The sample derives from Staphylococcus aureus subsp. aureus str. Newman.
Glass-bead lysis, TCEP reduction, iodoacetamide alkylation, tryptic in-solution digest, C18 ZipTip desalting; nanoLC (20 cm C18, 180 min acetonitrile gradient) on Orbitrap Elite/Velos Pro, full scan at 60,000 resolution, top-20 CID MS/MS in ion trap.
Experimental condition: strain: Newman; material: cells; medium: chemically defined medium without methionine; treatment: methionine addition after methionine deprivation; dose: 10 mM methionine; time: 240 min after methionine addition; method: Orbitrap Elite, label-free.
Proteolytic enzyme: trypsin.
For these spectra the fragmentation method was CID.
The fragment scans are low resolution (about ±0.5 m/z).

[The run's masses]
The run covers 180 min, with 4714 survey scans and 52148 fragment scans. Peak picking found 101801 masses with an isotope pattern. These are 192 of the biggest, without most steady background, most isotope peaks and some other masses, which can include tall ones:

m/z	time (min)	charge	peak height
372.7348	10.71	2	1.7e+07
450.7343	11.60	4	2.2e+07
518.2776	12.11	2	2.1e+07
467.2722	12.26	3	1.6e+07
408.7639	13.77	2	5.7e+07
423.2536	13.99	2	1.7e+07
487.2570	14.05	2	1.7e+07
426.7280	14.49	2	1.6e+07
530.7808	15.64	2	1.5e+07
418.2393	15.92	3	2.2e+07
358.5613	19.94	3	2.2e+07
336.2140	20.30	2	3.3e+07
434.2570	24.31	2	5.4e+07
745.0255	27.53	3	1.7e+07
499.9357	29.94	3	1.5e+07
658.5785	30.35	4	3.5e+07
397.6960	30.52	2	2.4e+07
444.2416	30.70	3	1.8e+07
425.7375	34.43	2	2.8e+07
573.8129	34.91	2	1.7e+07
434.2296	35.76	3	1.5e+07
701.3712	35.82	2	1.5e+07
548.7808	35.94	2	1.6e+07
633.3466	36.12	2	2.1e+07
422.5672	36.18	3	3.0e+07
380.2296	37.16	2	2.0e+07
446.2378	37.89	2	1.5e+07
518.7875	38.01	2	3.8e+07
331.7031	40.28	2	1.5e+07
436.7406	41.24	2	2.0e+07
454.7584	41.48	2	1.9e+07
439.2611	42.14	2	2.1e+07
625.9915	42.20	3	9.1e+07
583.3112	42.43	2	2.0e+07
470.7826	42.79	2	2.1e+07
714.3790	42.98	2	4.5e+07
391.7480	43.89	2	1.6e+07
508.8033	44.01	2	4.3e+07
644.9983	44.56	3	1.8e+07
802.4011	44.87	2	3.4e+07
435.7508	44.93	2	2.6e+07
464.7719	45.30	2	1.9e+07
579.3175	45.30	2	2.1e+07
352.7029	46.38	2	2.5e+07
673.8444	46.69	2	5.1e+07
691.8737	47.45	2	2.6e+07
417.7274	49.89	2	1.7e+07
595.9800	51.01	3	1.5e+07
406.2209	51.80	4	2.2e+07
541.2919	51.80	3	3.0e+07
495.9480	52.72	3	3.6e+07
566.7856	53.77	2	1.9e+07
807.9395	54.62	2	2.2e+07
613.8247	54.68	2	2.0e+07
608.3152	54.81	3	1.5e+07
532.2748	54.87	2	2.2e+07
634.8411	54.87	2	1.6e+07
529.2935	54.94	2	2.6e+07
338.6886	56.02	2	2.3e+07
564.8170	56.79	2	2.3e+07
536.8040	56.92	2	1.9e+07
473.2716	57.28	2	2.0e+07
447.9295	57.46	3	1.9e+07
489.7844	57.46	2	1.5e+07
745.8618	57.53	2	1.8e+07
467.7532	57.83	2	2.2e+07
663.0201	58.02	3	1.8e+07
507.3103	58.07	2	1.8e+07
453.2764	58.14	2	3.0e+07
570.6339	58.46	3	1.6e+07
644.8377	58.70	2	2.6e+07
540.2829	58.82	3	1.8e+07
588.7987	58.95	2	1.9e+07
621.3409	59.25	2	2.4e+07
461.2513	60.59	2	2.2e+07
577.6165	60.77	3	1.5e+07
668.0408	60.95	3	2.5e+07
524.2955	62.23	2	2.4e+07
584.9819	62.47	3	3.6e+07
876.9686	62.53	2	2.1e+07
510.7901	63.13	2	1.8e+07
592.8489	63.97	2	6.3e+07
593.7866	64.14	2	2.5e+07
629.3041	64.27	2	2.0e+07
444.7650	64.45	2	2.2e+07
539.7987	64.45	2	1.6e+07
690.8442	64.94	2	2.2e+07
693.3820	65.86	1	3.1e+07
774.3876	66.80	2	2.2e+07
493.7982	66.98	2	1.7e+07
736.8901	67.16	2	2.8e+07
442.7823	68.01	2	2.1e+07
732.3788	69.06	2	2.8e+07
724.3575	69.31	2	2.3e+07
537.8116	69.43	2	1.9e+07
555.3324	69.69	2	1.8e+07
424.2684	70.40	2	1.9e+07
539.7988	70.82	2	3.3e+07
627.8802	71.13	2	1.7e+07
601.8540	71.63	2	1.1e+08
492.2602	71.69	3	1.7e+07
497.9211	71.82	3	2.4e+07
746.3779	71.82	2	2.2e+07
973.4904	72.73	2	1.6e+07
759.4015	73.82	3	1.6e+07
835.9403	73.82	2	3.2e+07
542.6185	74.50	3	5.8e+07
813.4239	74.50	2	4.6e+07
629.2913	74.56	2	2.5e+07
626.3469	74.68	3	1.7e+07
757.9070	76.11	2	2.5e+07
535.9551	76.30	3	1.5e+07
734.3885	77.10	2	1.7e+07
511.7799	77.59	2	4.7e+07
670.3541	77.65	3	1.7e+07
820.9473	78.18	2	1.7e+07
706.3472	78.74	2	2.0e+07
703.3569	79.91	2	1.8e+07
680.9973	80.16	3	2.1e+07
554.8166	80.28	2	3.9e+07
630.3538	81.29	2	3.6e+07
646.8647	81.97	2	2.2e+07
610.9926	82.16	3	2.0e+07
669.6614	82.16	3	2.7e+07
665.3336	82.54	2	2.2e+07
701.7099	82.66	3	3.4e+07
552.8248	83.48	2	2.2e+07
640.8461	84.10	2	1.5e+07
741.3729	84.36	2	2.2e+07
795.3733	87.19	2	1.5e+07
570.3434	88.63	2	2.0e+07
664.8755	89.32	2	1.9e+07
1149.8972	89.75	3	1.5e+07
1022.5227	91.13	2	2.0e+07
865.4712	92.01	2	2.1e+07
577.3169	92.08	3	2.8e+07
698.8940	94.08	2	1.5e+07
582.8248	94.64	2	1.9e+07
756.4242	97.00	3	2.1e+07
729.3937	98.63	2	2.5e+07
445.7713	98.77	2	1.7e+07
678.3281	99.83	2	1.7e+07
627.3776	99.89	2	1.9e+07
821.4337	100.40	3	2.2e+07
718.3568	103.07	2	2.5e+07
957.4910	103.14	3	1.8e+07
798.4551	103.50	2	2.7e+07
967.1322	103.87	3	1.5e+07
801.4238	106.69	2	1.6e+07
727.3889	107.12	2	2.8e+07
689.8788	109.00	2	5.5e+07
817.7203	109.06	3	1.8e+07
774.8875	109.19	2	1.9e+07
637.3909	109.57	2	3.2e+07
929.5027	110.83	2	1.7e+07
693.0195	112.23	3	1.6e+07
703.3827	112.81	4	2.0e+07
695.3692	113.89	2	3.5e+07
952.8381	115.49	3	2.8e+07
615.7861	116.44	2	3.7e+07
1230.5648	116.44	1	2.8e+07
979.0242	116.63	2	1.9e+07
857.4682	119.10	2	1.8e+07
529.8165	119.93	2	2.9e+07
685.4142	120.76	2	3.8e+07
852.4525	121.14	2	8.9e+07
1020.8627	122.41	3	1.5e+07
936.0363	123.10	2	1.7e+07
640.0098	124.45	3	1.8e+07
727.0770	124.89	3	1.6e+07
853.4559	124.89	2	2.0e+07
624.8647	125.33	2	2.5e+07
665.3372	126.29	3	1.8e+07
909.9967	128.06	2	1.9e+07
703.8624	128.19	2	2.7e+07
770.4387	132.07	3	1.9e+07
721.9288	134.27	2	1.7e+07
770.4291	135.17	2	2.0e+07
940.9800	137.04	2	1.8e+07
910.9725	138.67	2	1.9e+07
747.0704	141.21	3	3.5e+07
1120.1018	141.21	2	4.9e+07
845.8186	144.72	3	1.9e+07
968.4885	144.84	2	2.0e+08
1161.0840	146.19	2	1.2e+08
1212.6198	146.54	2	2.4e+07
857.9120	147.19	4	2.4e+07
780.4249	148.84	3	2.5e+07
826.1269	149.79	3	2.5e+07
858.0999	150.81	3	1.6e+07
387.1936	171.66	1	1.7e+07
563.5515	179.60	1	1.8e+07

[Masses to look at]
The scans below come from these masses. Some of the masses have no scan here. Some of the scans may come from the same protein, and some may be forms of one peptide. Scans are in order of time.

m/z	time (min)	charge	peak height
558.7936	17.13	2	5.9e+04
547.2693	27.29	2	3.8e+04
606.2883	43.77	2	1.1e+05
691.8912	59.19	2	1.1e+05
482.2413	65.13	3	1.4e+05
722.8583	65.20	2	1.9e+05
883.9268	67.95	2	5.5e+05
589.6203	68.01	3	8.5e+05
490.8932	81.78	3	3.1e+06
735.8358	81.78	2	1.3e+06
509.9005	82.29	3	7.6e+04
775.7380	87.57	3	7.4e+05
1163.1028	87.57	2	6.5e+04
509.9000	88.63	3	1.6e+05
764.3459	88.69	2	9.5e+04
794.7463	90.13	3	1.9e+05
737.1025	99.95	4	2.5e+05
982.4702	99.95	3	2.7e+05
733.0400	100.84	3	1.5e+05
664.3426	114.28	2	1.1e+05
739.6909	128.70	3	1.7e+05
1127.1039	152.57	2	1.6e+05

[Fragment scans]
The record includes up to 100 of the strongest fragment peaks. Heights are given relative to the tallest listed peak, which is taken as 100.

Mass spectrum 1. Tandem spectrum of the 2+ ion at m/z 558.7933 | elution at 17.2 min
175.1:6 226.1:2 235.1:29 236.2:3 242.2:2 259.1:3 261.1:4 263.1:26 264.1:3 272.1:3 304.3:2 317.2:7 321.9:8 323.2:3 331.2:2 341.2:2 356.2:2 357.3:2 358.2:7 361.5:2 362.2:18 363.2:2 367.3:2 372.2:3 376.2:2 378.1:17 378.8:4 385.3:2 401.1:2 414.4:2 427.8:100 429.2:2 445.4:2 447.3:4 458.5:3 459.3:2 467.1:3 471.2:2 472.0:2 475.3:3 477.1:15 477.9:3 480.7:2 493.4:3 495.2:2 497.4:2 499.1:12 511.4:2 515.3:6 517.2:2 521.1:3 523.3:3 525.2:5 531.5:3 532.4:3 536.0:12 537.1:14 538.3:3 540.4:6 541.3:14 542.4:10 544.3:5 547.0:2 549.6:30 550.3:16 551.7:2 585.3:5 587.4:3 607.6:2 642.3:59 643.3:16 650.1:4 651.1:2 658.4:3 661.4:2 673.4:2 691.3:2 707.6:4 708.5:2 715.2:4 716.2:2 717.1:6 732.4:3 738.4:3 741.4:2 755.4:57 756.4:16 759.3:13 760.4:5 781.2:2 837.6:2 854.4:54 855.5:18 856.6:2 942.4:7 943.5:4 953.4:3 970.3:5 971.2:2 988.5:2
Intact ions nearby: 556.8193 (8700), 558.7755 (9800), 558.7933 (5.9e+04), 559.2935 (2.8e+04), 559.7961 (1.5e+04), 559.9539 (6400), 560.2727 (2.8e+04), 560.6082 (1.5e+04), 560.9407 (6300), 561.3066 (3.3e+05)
Fragment assignments: none
Candidates: unknown

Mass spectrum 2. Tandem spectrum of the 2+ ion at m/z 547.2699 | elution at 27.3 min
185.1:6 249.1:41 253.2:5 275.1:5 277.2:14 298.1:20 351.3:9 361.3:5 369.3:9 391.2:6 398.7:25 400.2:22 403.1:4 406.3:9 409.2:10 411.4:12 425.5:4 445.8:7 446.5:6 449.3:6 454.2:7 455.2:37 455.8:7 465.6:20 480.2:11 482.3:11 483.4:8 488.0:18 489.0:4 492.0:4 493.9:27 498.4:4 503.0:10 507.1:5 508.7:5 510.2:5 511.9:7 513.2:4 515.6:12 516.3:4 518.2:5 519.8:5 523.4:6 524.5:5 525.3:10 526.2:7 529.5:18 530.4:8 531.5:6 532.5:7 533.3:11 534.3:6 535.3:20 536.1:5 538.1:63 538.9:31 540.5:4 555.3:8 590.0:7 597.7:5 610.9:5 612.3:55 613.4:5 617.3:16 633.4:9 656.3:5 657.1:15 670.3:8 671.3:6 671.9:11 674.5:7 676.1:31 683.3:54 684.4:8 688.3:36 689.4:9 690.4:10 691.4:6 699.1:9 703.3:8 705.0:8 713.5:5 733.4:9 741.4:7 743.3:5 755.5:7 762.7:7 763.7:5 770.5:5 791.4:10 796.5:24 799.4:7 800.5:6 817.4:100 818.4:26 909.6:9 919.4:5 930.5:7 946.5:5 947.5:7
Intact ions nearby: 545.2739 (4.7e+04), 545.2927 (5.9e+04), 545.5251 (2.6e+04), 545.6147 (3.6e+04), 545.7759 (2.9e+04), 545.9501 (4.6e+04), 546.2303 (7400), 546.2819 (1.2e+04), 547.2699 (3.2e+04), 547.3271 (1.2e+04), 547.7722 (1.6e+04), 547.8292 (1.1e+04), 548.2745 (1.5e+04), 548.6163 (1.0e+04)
Fragment assignments:
mz,ion
351.3,y3
480.2,y4
617.3,y5
688.3,y6
817.4,y7
409.2,y7²⁺
930.5,y8
277.2,b2
406.3,b3
743.3,b6
947.5,b8
799.4,y7-H2O
249.1,a2
538.1,parent-H2O²⁺
689.4,y6 M+1
818.4,y7 M+1
Candidates:
#1 YLEAHEGFK | secure
From: Aminotransferase, class V (NWMN_1610, A0A0H3KDB3)

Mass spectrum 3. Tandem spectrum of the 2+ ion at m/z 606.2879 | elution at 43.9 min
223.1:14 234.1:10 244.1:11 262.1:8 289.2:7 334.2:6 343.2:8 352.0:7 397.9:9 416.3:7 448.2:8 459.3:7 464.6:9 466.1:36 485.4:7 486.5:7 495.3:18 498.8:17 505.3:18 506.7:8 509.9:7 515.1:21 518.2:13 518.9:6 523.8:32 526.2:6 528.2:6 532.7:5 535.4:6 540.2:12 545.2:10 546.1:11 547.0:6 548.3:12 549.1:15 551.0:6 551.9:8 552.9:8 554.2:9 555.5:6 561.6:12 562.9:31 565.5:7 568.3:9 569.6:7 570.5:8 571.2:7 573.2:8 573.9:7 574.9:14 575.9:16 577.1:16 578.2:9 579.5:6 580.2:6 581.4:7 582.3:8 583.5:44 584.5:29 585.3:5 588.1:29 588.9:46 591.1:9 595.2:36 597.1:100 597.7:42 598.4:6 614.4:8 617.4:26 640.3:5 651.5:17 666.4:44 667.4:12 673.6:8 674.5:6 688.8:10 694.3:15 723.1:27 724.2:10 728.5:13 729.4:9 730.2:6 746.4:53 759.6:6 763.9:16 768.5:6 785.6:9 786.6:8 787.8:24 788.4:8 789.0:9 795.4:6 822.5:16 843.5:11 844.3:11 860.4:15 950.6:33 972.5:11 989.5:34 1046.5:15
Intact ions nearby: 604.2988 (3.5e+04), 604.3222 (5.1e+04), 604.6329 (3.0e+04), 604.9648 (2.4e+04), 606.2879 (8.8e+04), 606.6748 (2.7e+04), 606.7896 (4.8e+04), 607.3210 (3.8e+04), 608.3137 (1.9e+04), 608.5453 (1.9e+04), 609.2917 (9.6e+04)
Fragment assignments:
mz,ion
223.1,y2
466.1,y4
595.2,y5
694.3,y6
822.5,y7
950.6,y8
262.1,b2
518.2,b4
617.4,b5
746.4,b6
860.4,b7
989.5,b8
1046.5,b9
523.8,b9²⁺
334.2,y3-H2O
448.2,y4-H2O
244.1,b2-H2O
843.5,b7-NH3
972.5,b8-NH3
234.1,a2
597.1,parent-H2O²⁺
Candidates:
#1 NFKQVENEGF | secure
From: Uncharacterized protein (NWMN_2376, A0A0H3KIR9)

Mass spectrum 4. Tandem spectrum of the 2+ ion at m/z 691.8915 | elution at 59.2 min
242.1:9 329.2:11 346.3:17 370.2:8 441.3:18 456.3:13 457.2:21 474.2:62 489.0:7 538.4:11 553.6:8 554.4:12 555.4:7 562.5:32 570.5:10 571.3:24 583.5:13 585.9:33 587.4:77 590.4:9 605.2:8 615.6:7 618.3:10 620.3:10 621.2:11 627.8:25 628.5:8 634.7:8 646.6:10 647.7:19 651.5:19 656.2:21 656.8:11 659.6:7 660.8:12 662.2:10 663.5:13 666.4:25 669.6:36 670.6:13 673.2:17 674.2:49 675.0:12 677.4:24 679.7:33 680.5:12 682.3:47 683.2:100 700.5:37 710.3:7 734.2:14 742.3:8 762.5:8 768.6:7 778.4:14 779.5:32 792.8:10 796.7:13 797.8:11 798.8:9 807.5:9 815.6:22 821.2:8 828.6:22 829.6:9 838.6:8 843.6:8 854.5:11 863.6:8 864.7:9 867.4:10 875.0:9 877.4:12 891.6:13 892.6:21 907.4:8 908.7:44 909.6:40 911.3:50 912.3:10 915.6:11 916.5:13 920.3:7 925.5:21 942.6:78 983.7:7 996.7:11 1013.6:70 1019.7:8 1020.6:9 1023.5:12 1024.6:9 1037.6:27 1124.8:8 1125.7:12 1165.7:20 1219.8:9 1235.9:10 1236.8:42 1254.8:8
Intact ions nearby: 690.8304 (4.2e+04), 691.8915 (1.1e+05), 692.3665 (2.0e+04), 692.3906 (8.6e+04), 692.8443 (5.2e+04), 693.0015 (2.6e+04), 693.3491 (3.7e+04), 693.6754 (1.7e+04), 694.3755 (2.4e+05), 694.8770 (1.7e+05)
Fragment assignments:
mz,ion
346.3,y3
474.2,y4
587.4,y5
700.5,y6
828.6,y7
942.6,y8
1013.6,y9
571.3,y10²⁺
1254.8,y11
242.1,b3
370.2,b4
441.3,b5
555.4,b6
1037.6,b10
1165.7,b11
1236.8,b12
329.2,y3-NH3
456.3,y4-H2O
925.5,y8-NH3
666.4,b7-NH3
778.4,b8-H2O
779.5,b8-NH3
891.6,b9-H2O
892.6,b9-NH3
1019.7,b10-H2O
1020.6,b10-NH3
683.2,parent-H2O²⁺
829.6,y7 M+1
Candidates:
#1 AGLQANQLLQQAK | secure
From: Aminotransferase, class V (NWMN_1610, A0A0H3KDB3)

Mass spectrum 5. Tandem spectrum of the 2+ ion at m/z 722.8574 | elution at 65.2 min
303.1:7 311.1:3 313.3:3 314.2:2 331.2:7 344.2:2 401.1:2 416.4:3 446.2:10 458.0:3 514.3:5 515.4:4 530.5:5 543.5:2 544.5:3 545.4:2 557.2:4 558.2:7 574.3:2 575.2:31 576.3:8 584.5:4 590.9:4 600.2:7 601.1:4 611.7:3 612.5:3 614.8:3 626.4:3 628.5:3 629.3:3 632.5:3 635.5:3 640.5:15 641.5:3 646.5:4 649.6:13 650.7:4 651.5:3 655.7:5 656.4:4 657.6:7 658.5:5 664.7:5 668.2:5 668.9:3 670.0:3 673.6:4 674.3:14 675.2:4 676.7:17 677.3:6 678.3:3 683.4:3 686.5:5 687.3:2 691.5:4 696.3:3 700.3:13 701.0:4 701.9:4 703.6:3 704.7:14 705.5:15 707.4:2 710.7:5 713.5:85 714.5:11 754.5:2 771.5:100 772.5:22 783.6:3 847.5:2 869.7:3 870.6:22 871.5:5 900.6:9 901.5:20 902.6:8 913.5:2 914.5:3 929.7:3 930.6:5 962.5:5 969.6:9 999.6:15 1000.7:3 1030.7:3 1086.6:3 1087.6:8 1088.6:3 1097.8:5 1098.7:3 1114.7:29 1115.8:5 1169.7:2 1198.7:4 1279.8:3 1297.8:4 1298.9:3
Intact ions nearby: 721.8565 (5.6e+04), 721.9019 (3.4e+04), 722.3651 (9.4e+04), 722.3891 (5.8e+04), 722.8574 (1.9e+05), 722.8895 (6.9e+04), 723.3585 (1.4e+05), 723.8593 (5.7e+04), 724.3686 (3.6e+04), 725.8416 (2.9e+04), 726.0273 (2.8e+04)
Fragment assignments:
mz,ion
416.4,y3
545.4,y4
771.5,y6
870.6,y7
999.6,y8
1114.7,y9
331.2,b2
446.2,b3
575.2,b4
674.3,b5
900.6,b7
754.5,y6-NH3
313.3,b2-H2O
557.2,b4-H2O
713.5,parent-H2O²⁺
576.3,b4 M+1
675.2,b5 M+1
772.5,y6 M+1
871.5,y7 M+1
1000.7,y8 M+1
1115.8,y9 M+1
Candidates:
#1 (+57.02)-SWDEVPEEIKR | probable
From: Iron-sulfur cluster assembly SufBD family protein SAV0846 (SAV0846, Q99VF9)

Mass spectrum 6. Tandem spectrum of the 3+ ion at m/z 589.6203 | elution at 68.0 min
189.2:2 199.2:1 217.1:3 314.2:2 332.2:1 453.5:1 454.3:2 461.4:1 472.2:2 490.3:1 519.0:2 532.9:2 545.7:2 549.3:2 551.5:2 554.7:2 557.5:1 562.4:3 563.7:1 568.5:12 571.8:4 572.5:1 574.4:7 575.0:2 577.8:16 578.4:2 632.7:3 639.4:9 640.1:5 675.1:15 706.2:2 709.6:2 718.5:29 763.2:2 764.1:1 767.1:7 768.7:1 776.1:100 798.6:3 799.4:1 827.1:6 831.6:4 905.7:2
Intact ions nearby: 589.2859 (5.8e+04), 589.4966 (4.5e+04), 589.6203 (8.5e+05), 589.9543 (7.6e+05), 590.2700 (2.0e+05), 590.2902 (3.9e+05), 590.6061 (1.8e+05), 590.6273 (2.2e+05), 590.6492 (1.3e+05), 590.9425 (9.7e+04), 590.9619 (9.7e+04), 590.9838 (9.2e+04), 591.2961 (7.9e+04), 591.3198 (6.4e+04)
Fragment assignments:
mz,ion
454.3,y7²⁺
639.4,y10²⁺
675.1,y11²⁺
718.5,y12²⁺
776.1,y13²⁺
217.1,b2
314.2,b3-H2O
Candidates:
#1 DTDSALQENEELFKK | probable
From: Iron-sulfur cluster assembly SufBD family protein SAV0846 (SAV0846, Q99VF9)

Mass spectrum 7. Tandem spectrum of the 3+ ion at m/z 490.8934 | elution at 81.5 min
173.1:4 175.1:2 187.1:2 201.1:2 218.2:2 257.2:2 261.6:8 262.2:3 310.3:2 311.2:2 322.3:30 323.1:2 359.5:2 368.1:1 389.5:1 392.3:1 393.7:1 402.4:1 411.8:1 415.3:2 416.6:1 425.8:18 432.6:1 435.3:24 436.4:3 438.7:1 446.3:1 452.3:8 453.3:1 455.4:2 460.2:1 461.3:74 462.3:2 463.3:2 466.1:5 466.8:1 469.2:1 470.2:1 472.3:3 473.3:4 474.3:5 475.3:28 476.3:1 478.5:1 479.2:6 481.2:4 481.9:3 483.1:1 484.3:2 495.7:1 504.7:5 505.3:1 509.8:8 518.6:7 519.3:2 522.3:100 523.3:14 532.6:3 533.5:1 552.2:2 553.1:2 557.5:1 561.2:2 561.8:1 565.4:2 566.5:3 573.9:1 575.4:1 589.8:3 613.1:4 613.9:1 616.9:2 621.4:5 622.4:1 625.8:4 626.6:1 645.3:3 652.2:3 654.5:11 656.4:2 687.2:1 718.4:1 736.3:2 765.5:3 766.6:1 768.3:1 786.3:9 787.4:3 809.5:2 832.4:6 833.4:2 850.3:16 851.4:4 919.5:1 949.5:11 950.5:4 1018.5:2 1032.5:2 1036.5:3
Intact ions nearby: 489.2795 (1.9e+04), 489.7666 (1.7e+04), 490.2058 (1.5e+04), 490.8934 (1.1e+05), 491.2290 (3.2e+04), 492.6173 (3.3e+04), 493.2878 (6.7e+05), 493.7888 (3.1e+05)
Fragment assignments:
mz,ion
175.1,y1
322.3,y2
435.3,y3
522.3,y4
261.6,y4²⁺
621.4,y5
552.2,y9²⁺
625.8,y10²⁺
654.5,y11²⁺
850.3,b7
425.8,b7²⁺
475.3,b8²⁺
1036.5,b9
949.5,b8 or y8-NH3
436.4,y3 M+1
523.3,y4 M+1
622.4,y5 M+1
Candidates:
#1 YGFHDDDVSIFR | secure
From: Iron-sulfur cluster assembly SufBD family protein SAV0846 (SAV0846, Q99VF9)

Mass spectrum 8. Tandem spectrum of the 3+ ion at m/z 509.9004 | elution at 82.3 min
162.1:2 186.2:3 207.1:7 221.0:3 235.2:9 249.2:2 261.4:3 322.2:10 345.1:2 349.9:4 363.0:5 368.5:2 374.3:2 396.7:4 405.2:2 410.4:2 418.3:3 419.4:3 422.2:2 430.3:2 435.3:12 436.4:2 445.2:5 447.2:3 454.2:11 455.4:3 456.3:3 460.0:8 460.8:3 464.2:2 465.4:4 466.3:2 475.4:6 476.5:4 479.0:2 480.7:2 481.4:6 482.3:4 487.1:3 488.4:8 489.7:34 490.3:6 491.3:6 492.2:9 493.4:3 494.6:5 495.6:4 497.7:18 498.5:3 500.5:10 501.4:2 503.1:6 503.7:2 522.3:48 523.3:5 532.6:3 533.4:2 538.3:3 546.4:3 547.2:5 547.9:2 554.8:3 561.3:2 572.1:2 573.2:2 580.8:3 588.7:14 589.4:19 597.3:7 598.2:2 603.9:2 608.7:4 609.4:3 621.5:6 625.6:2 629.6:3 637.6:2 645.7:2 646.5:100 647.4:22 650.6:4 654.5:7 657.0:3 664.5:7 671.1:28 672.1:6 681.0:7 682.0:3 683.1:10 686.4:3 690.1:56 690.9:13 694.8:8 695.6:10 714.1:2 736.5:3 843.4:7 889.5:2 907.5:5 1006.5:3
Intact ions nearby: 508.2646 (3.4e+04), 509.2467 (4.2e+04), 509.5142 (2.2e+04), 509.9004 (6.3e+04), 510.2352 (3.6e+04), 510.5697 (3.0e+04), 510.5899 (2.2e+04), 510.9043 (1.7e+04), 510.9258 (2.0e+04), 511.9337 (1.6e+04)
Fragment assignments:
mz,ion
322.2,y2
435.3,y3
522.3,y4
621.5,y5
736.5,y6
683.1,y11²⁺
221.0,b2
454.2,b7²⁺
1006.5,b8
436.4,y3 M+1
523.3,y4 M+1
Candidates:
#1 YGFH(+57.02)DDDVSIFR | outside chance
#2 YGFHD(+57.02)DDVSIFR | outside chance
#3 YGFHDD(+57.02)DVSIFR | outside chance
Same sequence; the site is what is uncertain.
From: Iron-sulfur cluster assembly SufBD family protein SAV0846 (SAV0846, Q99VF9), if the peptide is right

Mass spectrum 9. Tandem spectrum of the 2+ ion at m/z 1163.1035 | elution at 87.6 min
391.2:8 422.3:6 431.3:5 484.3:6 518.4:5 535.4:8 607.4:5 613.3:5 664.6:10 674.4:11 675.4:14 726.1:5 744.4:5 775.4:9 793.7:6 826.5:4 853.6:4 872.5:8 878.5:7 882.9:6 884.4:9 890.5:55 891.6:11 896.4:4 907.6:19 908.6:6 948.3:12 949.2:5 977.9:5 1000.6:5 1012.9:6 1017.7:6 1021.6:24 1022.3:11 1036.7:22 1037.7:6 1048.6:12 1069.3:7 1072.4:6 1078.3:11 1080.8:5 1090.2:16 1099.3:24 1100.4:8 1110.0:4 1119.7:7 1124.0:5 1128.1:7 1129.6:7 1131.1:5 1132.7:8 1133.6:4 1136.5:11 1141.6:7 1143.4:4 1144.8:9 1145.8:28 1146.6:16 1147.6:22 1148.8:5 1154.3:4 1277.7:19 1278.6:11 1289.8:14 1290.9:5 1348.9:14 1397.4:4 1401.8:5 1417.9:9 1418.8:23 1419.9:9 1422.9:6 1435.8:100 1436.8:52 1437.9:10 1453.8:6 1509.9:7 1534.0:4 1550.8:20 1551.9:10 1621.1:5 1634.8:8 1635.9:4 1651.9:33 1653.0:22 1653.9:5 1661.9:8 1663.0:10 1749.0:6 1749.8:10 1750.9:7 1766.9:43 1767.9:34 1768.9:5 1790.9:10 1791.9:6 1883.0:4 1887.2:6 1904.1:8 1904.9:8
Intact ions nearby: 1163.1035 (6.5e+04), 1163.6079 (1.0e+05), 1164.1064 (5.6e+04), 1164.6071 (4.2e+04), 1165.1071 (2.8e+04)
Fragment assignments:
mz,ion
422.3,y3
535.4,y4
664.6,y5
907.6,y7
1036.7,y8
1277.7,y10
1348.9,y11
1435.8,y12
1550.8,y13
1651.9,y14
826.5,y14²⁺
1766.9,y15
948.3,y16²⁺
1021.6,y17²⁺
1078.3,y18²⁺
431.3,b4
674.4,b6
775.4,b7
890.5,b8
1048.6,b10
1289.8,b12
1418.8,b13
1661.9,b15
1790.9,b16
1904.1,b17
1090.2,b19²⁺
518.4,y4-NH3
1147.6,y9-NH3
1417.9,y12-H2O
1634.8,y14-NH3
1749.0,y15-H2O
1749.8,y15-NH3
872.5,b8-H2O
1401.8,b13-NH3
1154.3,parent-H2O²⁺
891.6,b8 M+1
908.6,y7 M+1
1037.7,y8 M+1
1148.8,y9-NH3 M+1
1278.6,y10 M+1
1290.9,b12 M+1
1419.9,b13 M+1
1436.8,y12 M+1
1551.9,y13 M+1
1635.9,y14-NH3 M+1
1653.0,y14 M+1
1663.0,b15 M+1
1750.9,y15-NH3 M+1
1767.9,y15 M+1
1791.9,b16 M+1
1904.9,b17 M+1
Candidates:
#1 GIIFKDTDSALQENEELFKK | secure
From: Iron-sulfur cluster assembly SufBD family protein SAV0846 (SAV0846, Q99VF9)

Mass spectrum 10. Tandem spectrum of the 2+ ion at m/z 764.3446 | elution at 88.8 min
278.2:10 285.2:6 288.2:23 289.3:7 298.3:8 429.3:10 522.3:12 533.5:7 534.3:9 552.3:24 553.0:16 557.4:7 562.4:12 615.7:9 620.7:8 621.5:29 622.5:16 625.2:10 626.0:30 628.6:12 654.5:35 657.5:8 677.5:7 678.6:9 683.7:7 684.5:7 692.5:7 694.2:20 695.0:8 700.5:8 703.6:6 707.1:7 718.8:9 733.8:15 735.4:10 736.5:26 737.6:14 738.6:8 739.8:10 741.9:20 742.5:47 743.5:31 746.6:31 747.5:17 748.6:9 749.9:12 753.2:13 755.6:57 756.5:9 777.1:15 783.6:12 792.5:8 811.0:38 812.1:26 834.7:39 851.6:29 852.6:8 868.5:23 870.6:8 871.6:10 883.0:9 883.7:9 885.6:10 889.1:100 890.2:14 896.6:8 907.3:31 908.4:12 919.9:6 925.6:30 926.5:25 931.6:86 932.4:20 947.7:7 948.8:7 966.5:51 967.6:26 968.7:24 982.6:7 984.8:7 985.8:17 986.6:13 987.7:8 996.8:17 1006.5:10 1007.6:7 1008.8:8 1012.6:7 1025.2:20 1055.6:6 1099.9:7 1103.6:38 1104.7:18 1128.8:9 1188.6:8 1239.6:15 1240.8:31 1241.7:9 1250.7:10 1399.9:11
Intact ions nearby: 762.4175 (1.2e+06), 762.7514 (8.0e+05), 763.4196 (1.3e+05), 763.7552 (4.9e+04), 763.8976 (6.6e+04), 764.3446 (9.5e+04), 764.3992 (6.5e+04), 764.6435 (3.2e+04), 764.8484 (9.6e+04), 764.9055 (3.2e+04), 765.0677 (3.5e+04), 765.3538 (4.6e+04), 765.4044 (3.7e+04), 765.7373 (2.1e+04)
Relative to scan 7, this peptide measures about 57.02 Da heavier. Shared peaks include that scan's y4, y5, y10²⁺ and y11²⁺. Shifted by that mass: that scan's b7 to 907.3.
Fragment assignments:
mz,ion
522.3,y4
621.5,y5
736.5,y6
851.6,y7
966.5,y8
1103.6,y9
1250.7,y10
626.0,y10²⁺
654.5,y11²⁺
278.2,b2
562.4,b4
792.5,b6
907.3,b7
1006.5,b8
1188.6,b10-H2O
534.3,a4
755.6,parent-H2O²⁺
622.5,y5 M+1
737.6,y6 M+1
852.6,y7 M+1
908.4,b7 M+1
967.6,y8 M+1
1007.6,b8 M+1
1104.7,y9 M+1
Candidates:
#1 (+57.02)-YGFHDDDVSIFR | probable
From: Iron-sulfur cluster assembly SufBD family protein SAV0846 (SAV0846, Q99VF9)

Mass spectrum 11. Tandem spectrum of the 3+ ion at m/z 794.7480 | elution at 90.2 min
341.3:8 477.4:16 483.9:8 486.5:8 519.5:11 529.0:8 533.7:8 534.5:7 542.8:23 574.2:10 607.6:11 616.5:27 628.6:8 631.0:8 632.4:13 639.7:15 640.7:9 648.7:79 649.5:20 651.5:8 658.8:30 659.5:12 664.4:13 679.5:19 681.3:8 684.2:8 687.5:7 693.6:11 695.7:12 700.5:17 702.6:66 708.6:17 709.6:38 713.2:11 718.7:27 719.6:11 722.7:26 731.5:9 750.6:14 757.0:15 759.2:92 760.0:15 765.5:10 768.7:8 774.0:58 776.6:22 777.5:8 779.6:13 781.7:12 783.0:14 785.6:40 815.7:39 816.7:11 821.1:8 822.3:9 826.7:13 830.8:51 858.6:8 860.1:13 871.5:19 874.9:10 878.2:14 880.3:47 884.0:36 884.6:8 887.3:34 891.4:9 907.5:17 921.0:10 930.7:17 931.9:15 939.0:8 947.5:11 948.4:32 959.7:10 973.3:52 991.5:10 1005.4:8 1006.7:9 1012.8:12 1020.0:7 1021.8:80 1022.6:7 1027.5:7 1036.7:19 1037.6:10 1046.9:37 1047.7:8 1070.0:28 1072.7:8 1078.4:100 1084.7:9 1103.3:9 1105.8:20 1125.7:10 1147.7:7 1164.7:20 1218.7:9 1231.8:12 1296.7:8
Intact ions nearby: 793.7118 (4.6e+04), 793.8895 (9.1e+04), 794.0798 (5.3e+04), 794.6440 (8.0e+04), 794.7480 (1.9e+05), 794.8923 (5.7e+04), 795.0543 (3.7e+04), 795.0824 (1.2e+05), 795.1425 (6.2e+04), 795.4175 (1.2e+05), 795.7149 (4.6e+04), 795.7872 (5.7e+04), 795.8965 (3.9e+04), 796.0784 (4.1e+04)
Against scan 9, this peptide measures about 57.03 Da heavier. Recurring here: that scan's y5, y7, y8, y14²⁺, y16²⁺, y17²⁺ and y18²⁺. Shifted by that mass: scan 9's b6 to 731.5, b8 to 947.5.
Fragment assignments:
mz,ion
664.4,y5
907.5,y7
1036.7,y8
1164.7,y9
639.7,y10²⁺
826.7,y14²⁺
884.0,y15²⁺
948.4,y16²⁺
1021.8,y17²⁺
1078.4,y18²⁺
341.3,b3
616.5,b5
731.5,b6
947.5,b8
1218.7,b11
860.1,b15²⁺
939.0,y16-H2O²⁺
1037.6,y8 M+1
Candidates:
#1 (+57.02)-GIIFKDTDSALQENEELFKK | favoured
From: Iron-sulfur cluster assembly SufBD family protein SAV0846 (SAV0846, Q99VF9), if the peptide is right

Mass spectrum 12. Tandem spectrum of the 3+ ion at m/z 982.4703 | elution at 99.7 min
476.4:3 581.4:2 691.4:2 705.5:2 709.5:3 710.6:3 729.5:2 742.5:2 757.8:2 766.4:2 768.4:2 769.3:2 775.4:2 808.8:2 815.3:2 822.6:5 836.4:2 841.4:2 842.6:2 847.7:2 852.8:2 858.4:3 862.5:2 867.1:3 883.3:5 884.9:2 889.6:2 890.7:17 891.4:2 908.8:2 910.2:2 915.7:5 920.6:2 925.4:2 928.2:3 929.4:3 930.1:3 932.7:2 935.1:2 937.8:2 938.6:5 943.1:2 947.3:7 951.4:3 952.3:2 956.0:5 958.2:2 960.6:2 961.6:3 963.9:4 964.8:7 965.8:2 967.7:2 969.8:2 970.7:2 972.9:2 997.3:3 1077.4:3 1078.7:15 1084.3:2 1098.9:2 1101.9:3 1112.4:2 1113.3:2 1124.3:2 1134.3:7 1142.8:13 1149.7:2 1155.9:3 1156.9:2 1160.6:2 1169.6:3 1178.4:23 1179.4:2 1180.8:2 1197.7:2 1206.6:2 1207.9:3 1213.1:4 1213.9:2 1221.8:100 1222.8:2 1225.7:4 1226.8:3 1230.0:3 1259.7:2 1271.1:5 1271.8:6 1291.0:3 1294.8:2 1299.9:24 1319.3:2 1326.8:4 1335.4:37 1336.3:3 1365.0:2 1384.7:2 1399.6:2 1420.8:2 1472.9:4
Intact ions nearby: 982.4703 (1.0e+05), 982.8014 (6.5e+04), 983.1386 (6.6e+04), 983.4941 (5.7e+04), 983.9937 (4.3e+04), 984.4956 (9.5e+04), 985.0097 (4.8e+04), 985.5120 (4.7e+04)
Fragment assignments:
mz,ion
932.7,y15²⁺
1078.7,y17²⁺
1142.8,y18²⁺
1178.4,y19²⁺
1221.8,y20²⁺
1299.9,y22²⁺
1169.6,b11
956.0,b17²⁺
1335.4,y23²⁺ or b23²⁺
Candidates:
#1 YLAGVSAQYESEVVYHNMEKELEEK | secure
From: Iron-sulfur cluster assembly SufBD family protein SAV0846 (SAV0846, Q99VF9)

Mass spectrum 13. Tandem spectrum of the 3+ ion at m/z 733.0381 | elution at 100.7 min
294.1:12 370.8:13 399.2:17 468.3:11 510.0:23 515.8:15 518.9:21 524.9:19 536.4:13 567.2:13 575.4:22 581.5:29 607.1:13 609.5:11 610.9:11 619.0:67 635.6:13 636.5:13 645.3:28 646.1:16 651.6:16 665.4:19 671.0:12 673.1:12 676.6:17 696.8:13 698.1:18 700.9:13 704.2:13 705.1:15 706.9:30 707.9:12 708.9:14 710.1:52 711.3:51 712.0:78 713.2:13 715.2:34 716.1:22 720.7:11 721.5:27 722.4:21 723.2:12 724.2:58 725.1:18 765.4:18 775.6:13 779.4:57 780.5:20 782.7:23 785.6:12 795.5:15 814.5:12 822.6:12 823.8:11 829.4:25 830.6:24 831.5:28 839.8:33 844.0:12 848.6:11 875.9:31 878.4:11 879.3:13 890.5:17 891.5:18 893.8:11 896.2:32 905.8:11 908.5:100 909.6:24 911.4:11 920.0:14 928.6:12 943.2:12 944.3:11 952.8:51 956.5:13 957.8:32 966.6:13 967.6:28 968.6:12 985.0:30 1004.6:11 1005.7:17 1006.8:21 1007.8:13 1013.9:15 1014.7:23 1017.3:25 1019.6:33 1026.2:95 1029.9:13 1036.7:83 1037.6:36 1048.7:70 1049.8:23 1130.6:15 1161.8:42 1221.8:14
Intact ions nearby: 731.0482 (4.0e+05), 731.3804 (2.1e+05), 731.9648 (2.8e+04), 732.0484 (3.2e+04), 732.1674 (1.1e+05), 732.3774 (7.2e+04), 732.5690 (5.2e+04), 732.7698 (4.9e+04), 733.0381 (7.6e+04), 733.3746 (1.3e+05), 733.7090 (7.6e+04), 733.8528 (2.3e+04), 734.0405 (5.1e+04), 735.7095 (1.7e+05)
Against scan 9, the neutral mass is about 128.10 Da lighter. The peaks in common include scan 9's b7 and b10. Shifted by that mass, divided by the ion's charge: scan 9's b12 to 1161.8 (b11 here), b19²⁺ to 1026.2 (b18²⁺ here), y5 to 536.4 (y4 here), y7 to 779.4 (y6 here), y8 to 908.5 (y7 here).
Fragment assignments:
mz,ion
536.4,y4
665.4,y5
779.4,y6
908.5,y7
1036.7,y8
575.4,y9²⁺
610.9,y10²⁺
712.0,y12²⁺
957.8,y16²⁺
775.6,b7
1048.7,b10
524.9,b10²⁺
1161.8,b11
581.5,b11²⁺
710.1,b13²⁺
831.5,b15²⁺
896.2,b16²⁺
952.8,b17²⁺
1026.2,b18²⁺
891.5,y7-NH3
1019.6,y8-NH3
890.5,b8 or y7-H2O
780.5,y6 M+1
909.6,y7 M+1
1037.6,y8 M+1
1049.8,b10 M+1
Candidates:
#1 GIIFKDTDSALQENEELFK | secure
From: Iron-sulfur cluster assembly SufBD family protein SAV0846 (SAV0846, Q99VF9)

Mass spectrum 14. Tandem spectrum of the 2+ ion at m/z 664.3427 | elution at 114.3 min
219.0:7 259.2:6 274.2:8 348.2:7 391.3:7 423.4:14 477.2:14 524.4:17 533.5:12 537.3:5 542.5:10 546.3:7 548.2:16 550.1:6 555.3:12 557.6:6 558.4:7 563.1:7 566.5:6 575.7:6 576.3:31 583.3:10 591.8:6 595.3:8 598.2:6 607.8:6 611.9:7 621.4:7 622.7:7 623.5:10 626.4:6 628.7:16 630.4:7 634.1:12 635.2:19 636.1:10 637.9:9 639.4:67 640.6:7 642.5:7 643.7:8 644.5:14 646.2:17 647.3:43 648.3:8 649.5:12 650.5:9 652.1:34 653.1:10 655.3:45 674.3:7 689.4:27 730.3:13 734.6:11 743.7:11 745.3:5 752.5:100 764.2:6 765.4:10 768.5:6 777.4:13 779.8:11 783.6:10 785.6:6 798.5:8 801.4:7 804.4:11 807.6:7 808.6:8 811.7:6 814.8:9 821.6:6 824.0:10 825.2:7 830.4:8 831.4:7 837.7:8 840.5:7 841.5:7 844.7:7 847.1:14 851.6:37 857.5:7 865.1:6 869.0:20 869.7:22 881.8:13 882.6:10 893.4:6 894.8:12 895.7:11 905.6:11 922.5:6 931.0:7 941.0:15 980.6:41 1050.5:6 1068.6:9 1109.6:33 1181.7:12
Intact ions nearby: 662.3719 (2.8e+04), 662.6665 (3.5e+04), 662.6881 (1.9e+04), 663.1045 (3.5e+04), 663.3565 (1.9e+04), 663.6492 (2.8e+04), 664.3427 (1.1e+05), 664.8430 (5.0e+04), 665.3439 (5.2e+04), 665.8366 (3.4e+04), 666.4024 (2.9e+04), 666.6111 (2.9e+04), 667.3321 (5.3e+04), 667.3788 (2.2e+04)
Fragment assignments:
mz,ion
423.4,y3
524.4,y4
639.4,y5
752.5,y6
851.6,y7
980.6,y8
1109.6,y9
555.3,y9²⁺
219.0,b2
348.2,b3
477.2,b4
576.3,b5
689.4,b6
804.4,b7
905.6,b8
1068.6,b9
1181.7,b10
621.4,y5-H2O
558.4,b5-H2O
1050.5,b9-H2O
655.3,parent-H2O²⁺
Candidates:
#1 AFEEVLDTYLK | secure
From: Aminotransferase, class V (NWMN_1610, A0A0H3KDB3)

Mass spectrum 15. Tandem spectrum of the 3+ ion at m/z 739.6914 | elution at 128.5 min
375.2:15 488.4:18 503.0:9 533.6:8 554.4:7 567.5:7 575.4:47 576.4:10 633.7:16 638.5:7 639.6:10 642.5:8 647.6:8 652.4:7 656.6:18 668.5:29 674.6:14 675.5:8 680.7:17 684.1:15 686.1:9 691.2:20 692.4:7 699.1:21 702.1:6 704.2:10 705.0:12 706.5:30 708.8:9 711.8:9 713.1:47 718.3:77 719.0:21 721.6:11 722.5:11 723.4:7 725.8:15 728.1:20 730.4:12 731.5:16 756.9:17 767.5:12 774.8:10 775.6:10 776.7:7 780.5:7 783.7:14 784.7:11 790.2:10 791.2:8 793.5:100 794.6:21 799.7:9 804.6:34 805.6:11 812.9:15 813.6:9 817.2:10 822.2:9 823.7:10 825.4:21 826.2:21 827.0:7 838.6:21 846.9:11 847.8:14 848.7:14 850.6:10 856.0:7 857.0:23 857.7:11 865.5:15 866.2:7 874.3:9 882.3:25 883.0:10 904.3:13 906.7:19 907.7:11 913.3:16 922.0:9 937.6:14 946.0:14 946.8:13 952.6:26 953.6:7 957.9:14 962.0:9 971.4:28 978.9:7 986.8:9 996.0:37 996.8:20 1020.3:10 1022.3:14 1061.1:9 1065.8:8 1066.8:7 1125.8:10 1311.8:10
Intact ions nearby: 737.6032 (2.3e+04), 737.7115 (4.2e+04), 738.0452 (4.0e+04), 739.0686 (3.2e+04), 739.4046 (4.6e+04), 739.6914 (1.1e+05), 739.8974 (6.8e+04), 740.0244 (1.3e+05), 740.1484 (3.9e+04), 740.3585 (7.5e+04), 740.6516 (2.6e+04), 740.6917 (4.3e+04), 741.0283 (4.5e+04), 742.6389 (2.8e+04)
Fragment assignments:
mz,ion
375.2,y3
488.4,y4
575.4,y5
706.5,y6
793.5,y7
906.7,y8
783.7,y13²⁺
971.4,y16²⁺
652.4,b5
1311.8,b10
656.6,b10²⁺
713.1,b11²⁺
822.2,b13²⁺
865.5,b14²⁺
922.0,b15²⁺
957.9,b16²⁺
1022.3,b17²⁺
554.4,b9-H2O²⁺
576.4,y5 M+1
794.6,y7 M+1
907.7,y8 M+1
Candidates:
#1 FEDLFSKEEWLSMSLAER | secure
From: Uncharacterized protein (NWMN_2376, A0A0H3KIR9)

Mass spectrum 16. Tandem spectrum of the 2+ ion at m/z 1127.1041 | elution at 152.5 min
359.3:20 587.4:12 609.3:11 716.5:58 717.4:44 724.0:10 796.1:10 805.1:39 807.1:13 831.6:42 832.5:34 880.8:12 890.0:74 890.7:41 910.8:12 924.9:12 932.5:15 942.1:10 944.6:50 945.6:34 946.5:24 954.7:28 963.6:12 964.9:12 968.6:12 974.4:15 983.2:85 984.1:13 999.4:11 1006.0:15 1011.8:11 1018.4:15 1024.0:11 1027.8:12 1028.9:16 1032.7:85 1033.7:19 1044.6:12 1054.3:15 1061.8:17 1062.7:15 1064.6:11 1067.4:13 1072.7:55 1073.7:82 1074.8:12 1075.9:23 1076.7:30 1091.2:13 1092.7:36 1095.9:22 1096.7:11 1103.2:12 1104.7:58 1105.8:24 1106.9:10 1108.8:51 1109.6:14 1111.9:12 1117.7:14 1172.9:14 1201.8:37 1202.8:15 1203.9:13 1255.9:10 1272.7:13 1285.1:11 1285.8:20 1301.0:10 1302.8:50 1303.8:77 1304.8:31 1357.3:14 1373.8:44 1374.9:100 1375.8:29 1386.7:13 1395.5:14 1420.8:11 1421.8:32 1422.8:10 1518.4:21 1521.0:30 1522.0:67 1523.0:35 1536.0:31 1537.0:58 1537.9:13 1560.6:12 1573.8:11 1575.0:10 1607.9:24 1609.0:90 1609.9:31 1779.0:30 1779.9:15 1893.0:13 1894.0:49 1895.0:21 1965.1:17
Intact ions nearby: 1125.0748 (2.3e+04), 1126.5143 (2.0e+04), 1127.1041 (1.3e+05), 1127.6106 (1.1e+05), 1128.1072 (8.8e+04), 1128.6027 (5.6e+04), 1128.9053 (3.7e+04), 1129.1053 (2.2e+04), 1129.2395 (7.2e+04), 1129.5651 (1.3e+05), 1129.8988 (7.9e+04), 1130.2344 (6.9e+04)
Fragment assignments: none
Candidates: unknown

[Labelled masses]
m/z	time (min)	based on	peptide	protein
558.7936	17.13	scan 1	not assigned	-
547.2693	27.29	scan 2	YLEAHEGFK	Aminotransferase, class V (A0A0H3KDB3)
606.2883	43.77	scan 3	NFKQVENEGF	Uncharacterized protein (A0A0H3KIR9)
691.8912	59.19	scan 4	AGLQANQLLQQAK	Aminotransferase, class V (A0A0H3KDB3)
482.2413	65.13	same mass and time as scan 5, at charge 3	(+57.02)-SWDEVPEEIKR	SAV0846
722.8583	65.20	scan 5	(+57.02)-SWDEVPEEIKR	SAV0846
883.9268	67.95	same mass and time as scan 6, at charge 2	DTDSALQENEELFKK	SAV0846
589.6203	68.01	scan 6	DTDSALQENEELFKK	SAV0846
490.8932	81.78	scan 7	YGFHDDDVSIFR	SAV0846
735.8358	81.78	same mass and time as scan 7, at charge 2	YGFHDDDVSIFR	SAV0846
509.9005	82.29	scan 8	YGFH(+57.02)DDDVSIFR (only a guess)	SAV0846, if the peptide is right
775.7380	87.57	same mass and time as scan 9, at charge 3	GIIFKDTDSALQENEELFKK	SAV0846
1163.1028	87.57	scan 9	GIIFKDTDSALQENEELFKK	SAV0846
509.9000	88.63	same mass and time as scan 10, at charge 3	(+57.02)-YGFHDDDVSIFR	SAV0846
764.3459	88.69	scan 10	(+57.02)-YGFHDDDVSIFR	SAV0846
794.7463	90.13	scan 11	(+57.02)-GIIFKDTDSALQENEELFKK (uncertain)	SAV0846, if the peptide is right
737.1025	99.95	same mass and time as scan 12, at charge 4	YLAGVSAQYESEVVYHNMEKELEEK	SAV0846
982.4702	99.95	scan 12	YLAGVSAQYESEVVYHNMEKELEEK	SAV0846
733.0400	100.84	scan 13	GIIFKDTDSALQENEELFK	SAV0846
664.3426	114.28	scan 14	AFEEVLDTYLK	Aminotransferase, class V (A0A0H3KDB3)
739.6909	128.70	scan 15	FEDLFSKEEWLSMSLAER	Uncharacterized protein (A0A0H3KIR9)
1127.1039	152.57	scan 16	not assigned	-

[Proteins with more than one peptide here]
- Scans 2, 4 and 14: 3 peptides of Aminotransferase, class V (NWMN_1610, A0A0H3KDB3). These scans cover residues 12-22, 37-49 and 108-116 of its 379 residues.
- Scans 3 and 15: 2 peptides of Uncharacterized protein (NWMN_2376, A0A0H3KIR9). These scans cover residues 23-40 and 84-93 of its 93 residues.
- Scans 5, 6, 7, 9, 10, 12 and 13: 6 peptides of Iron-sulfur cluster assembly SufBD family protein SAV0846 (SAV0846, Q99VF9). These scans cover residues 13-24, 91-101 and 115-159 of its 465 residues. Scans 8 and 11 may belong here too.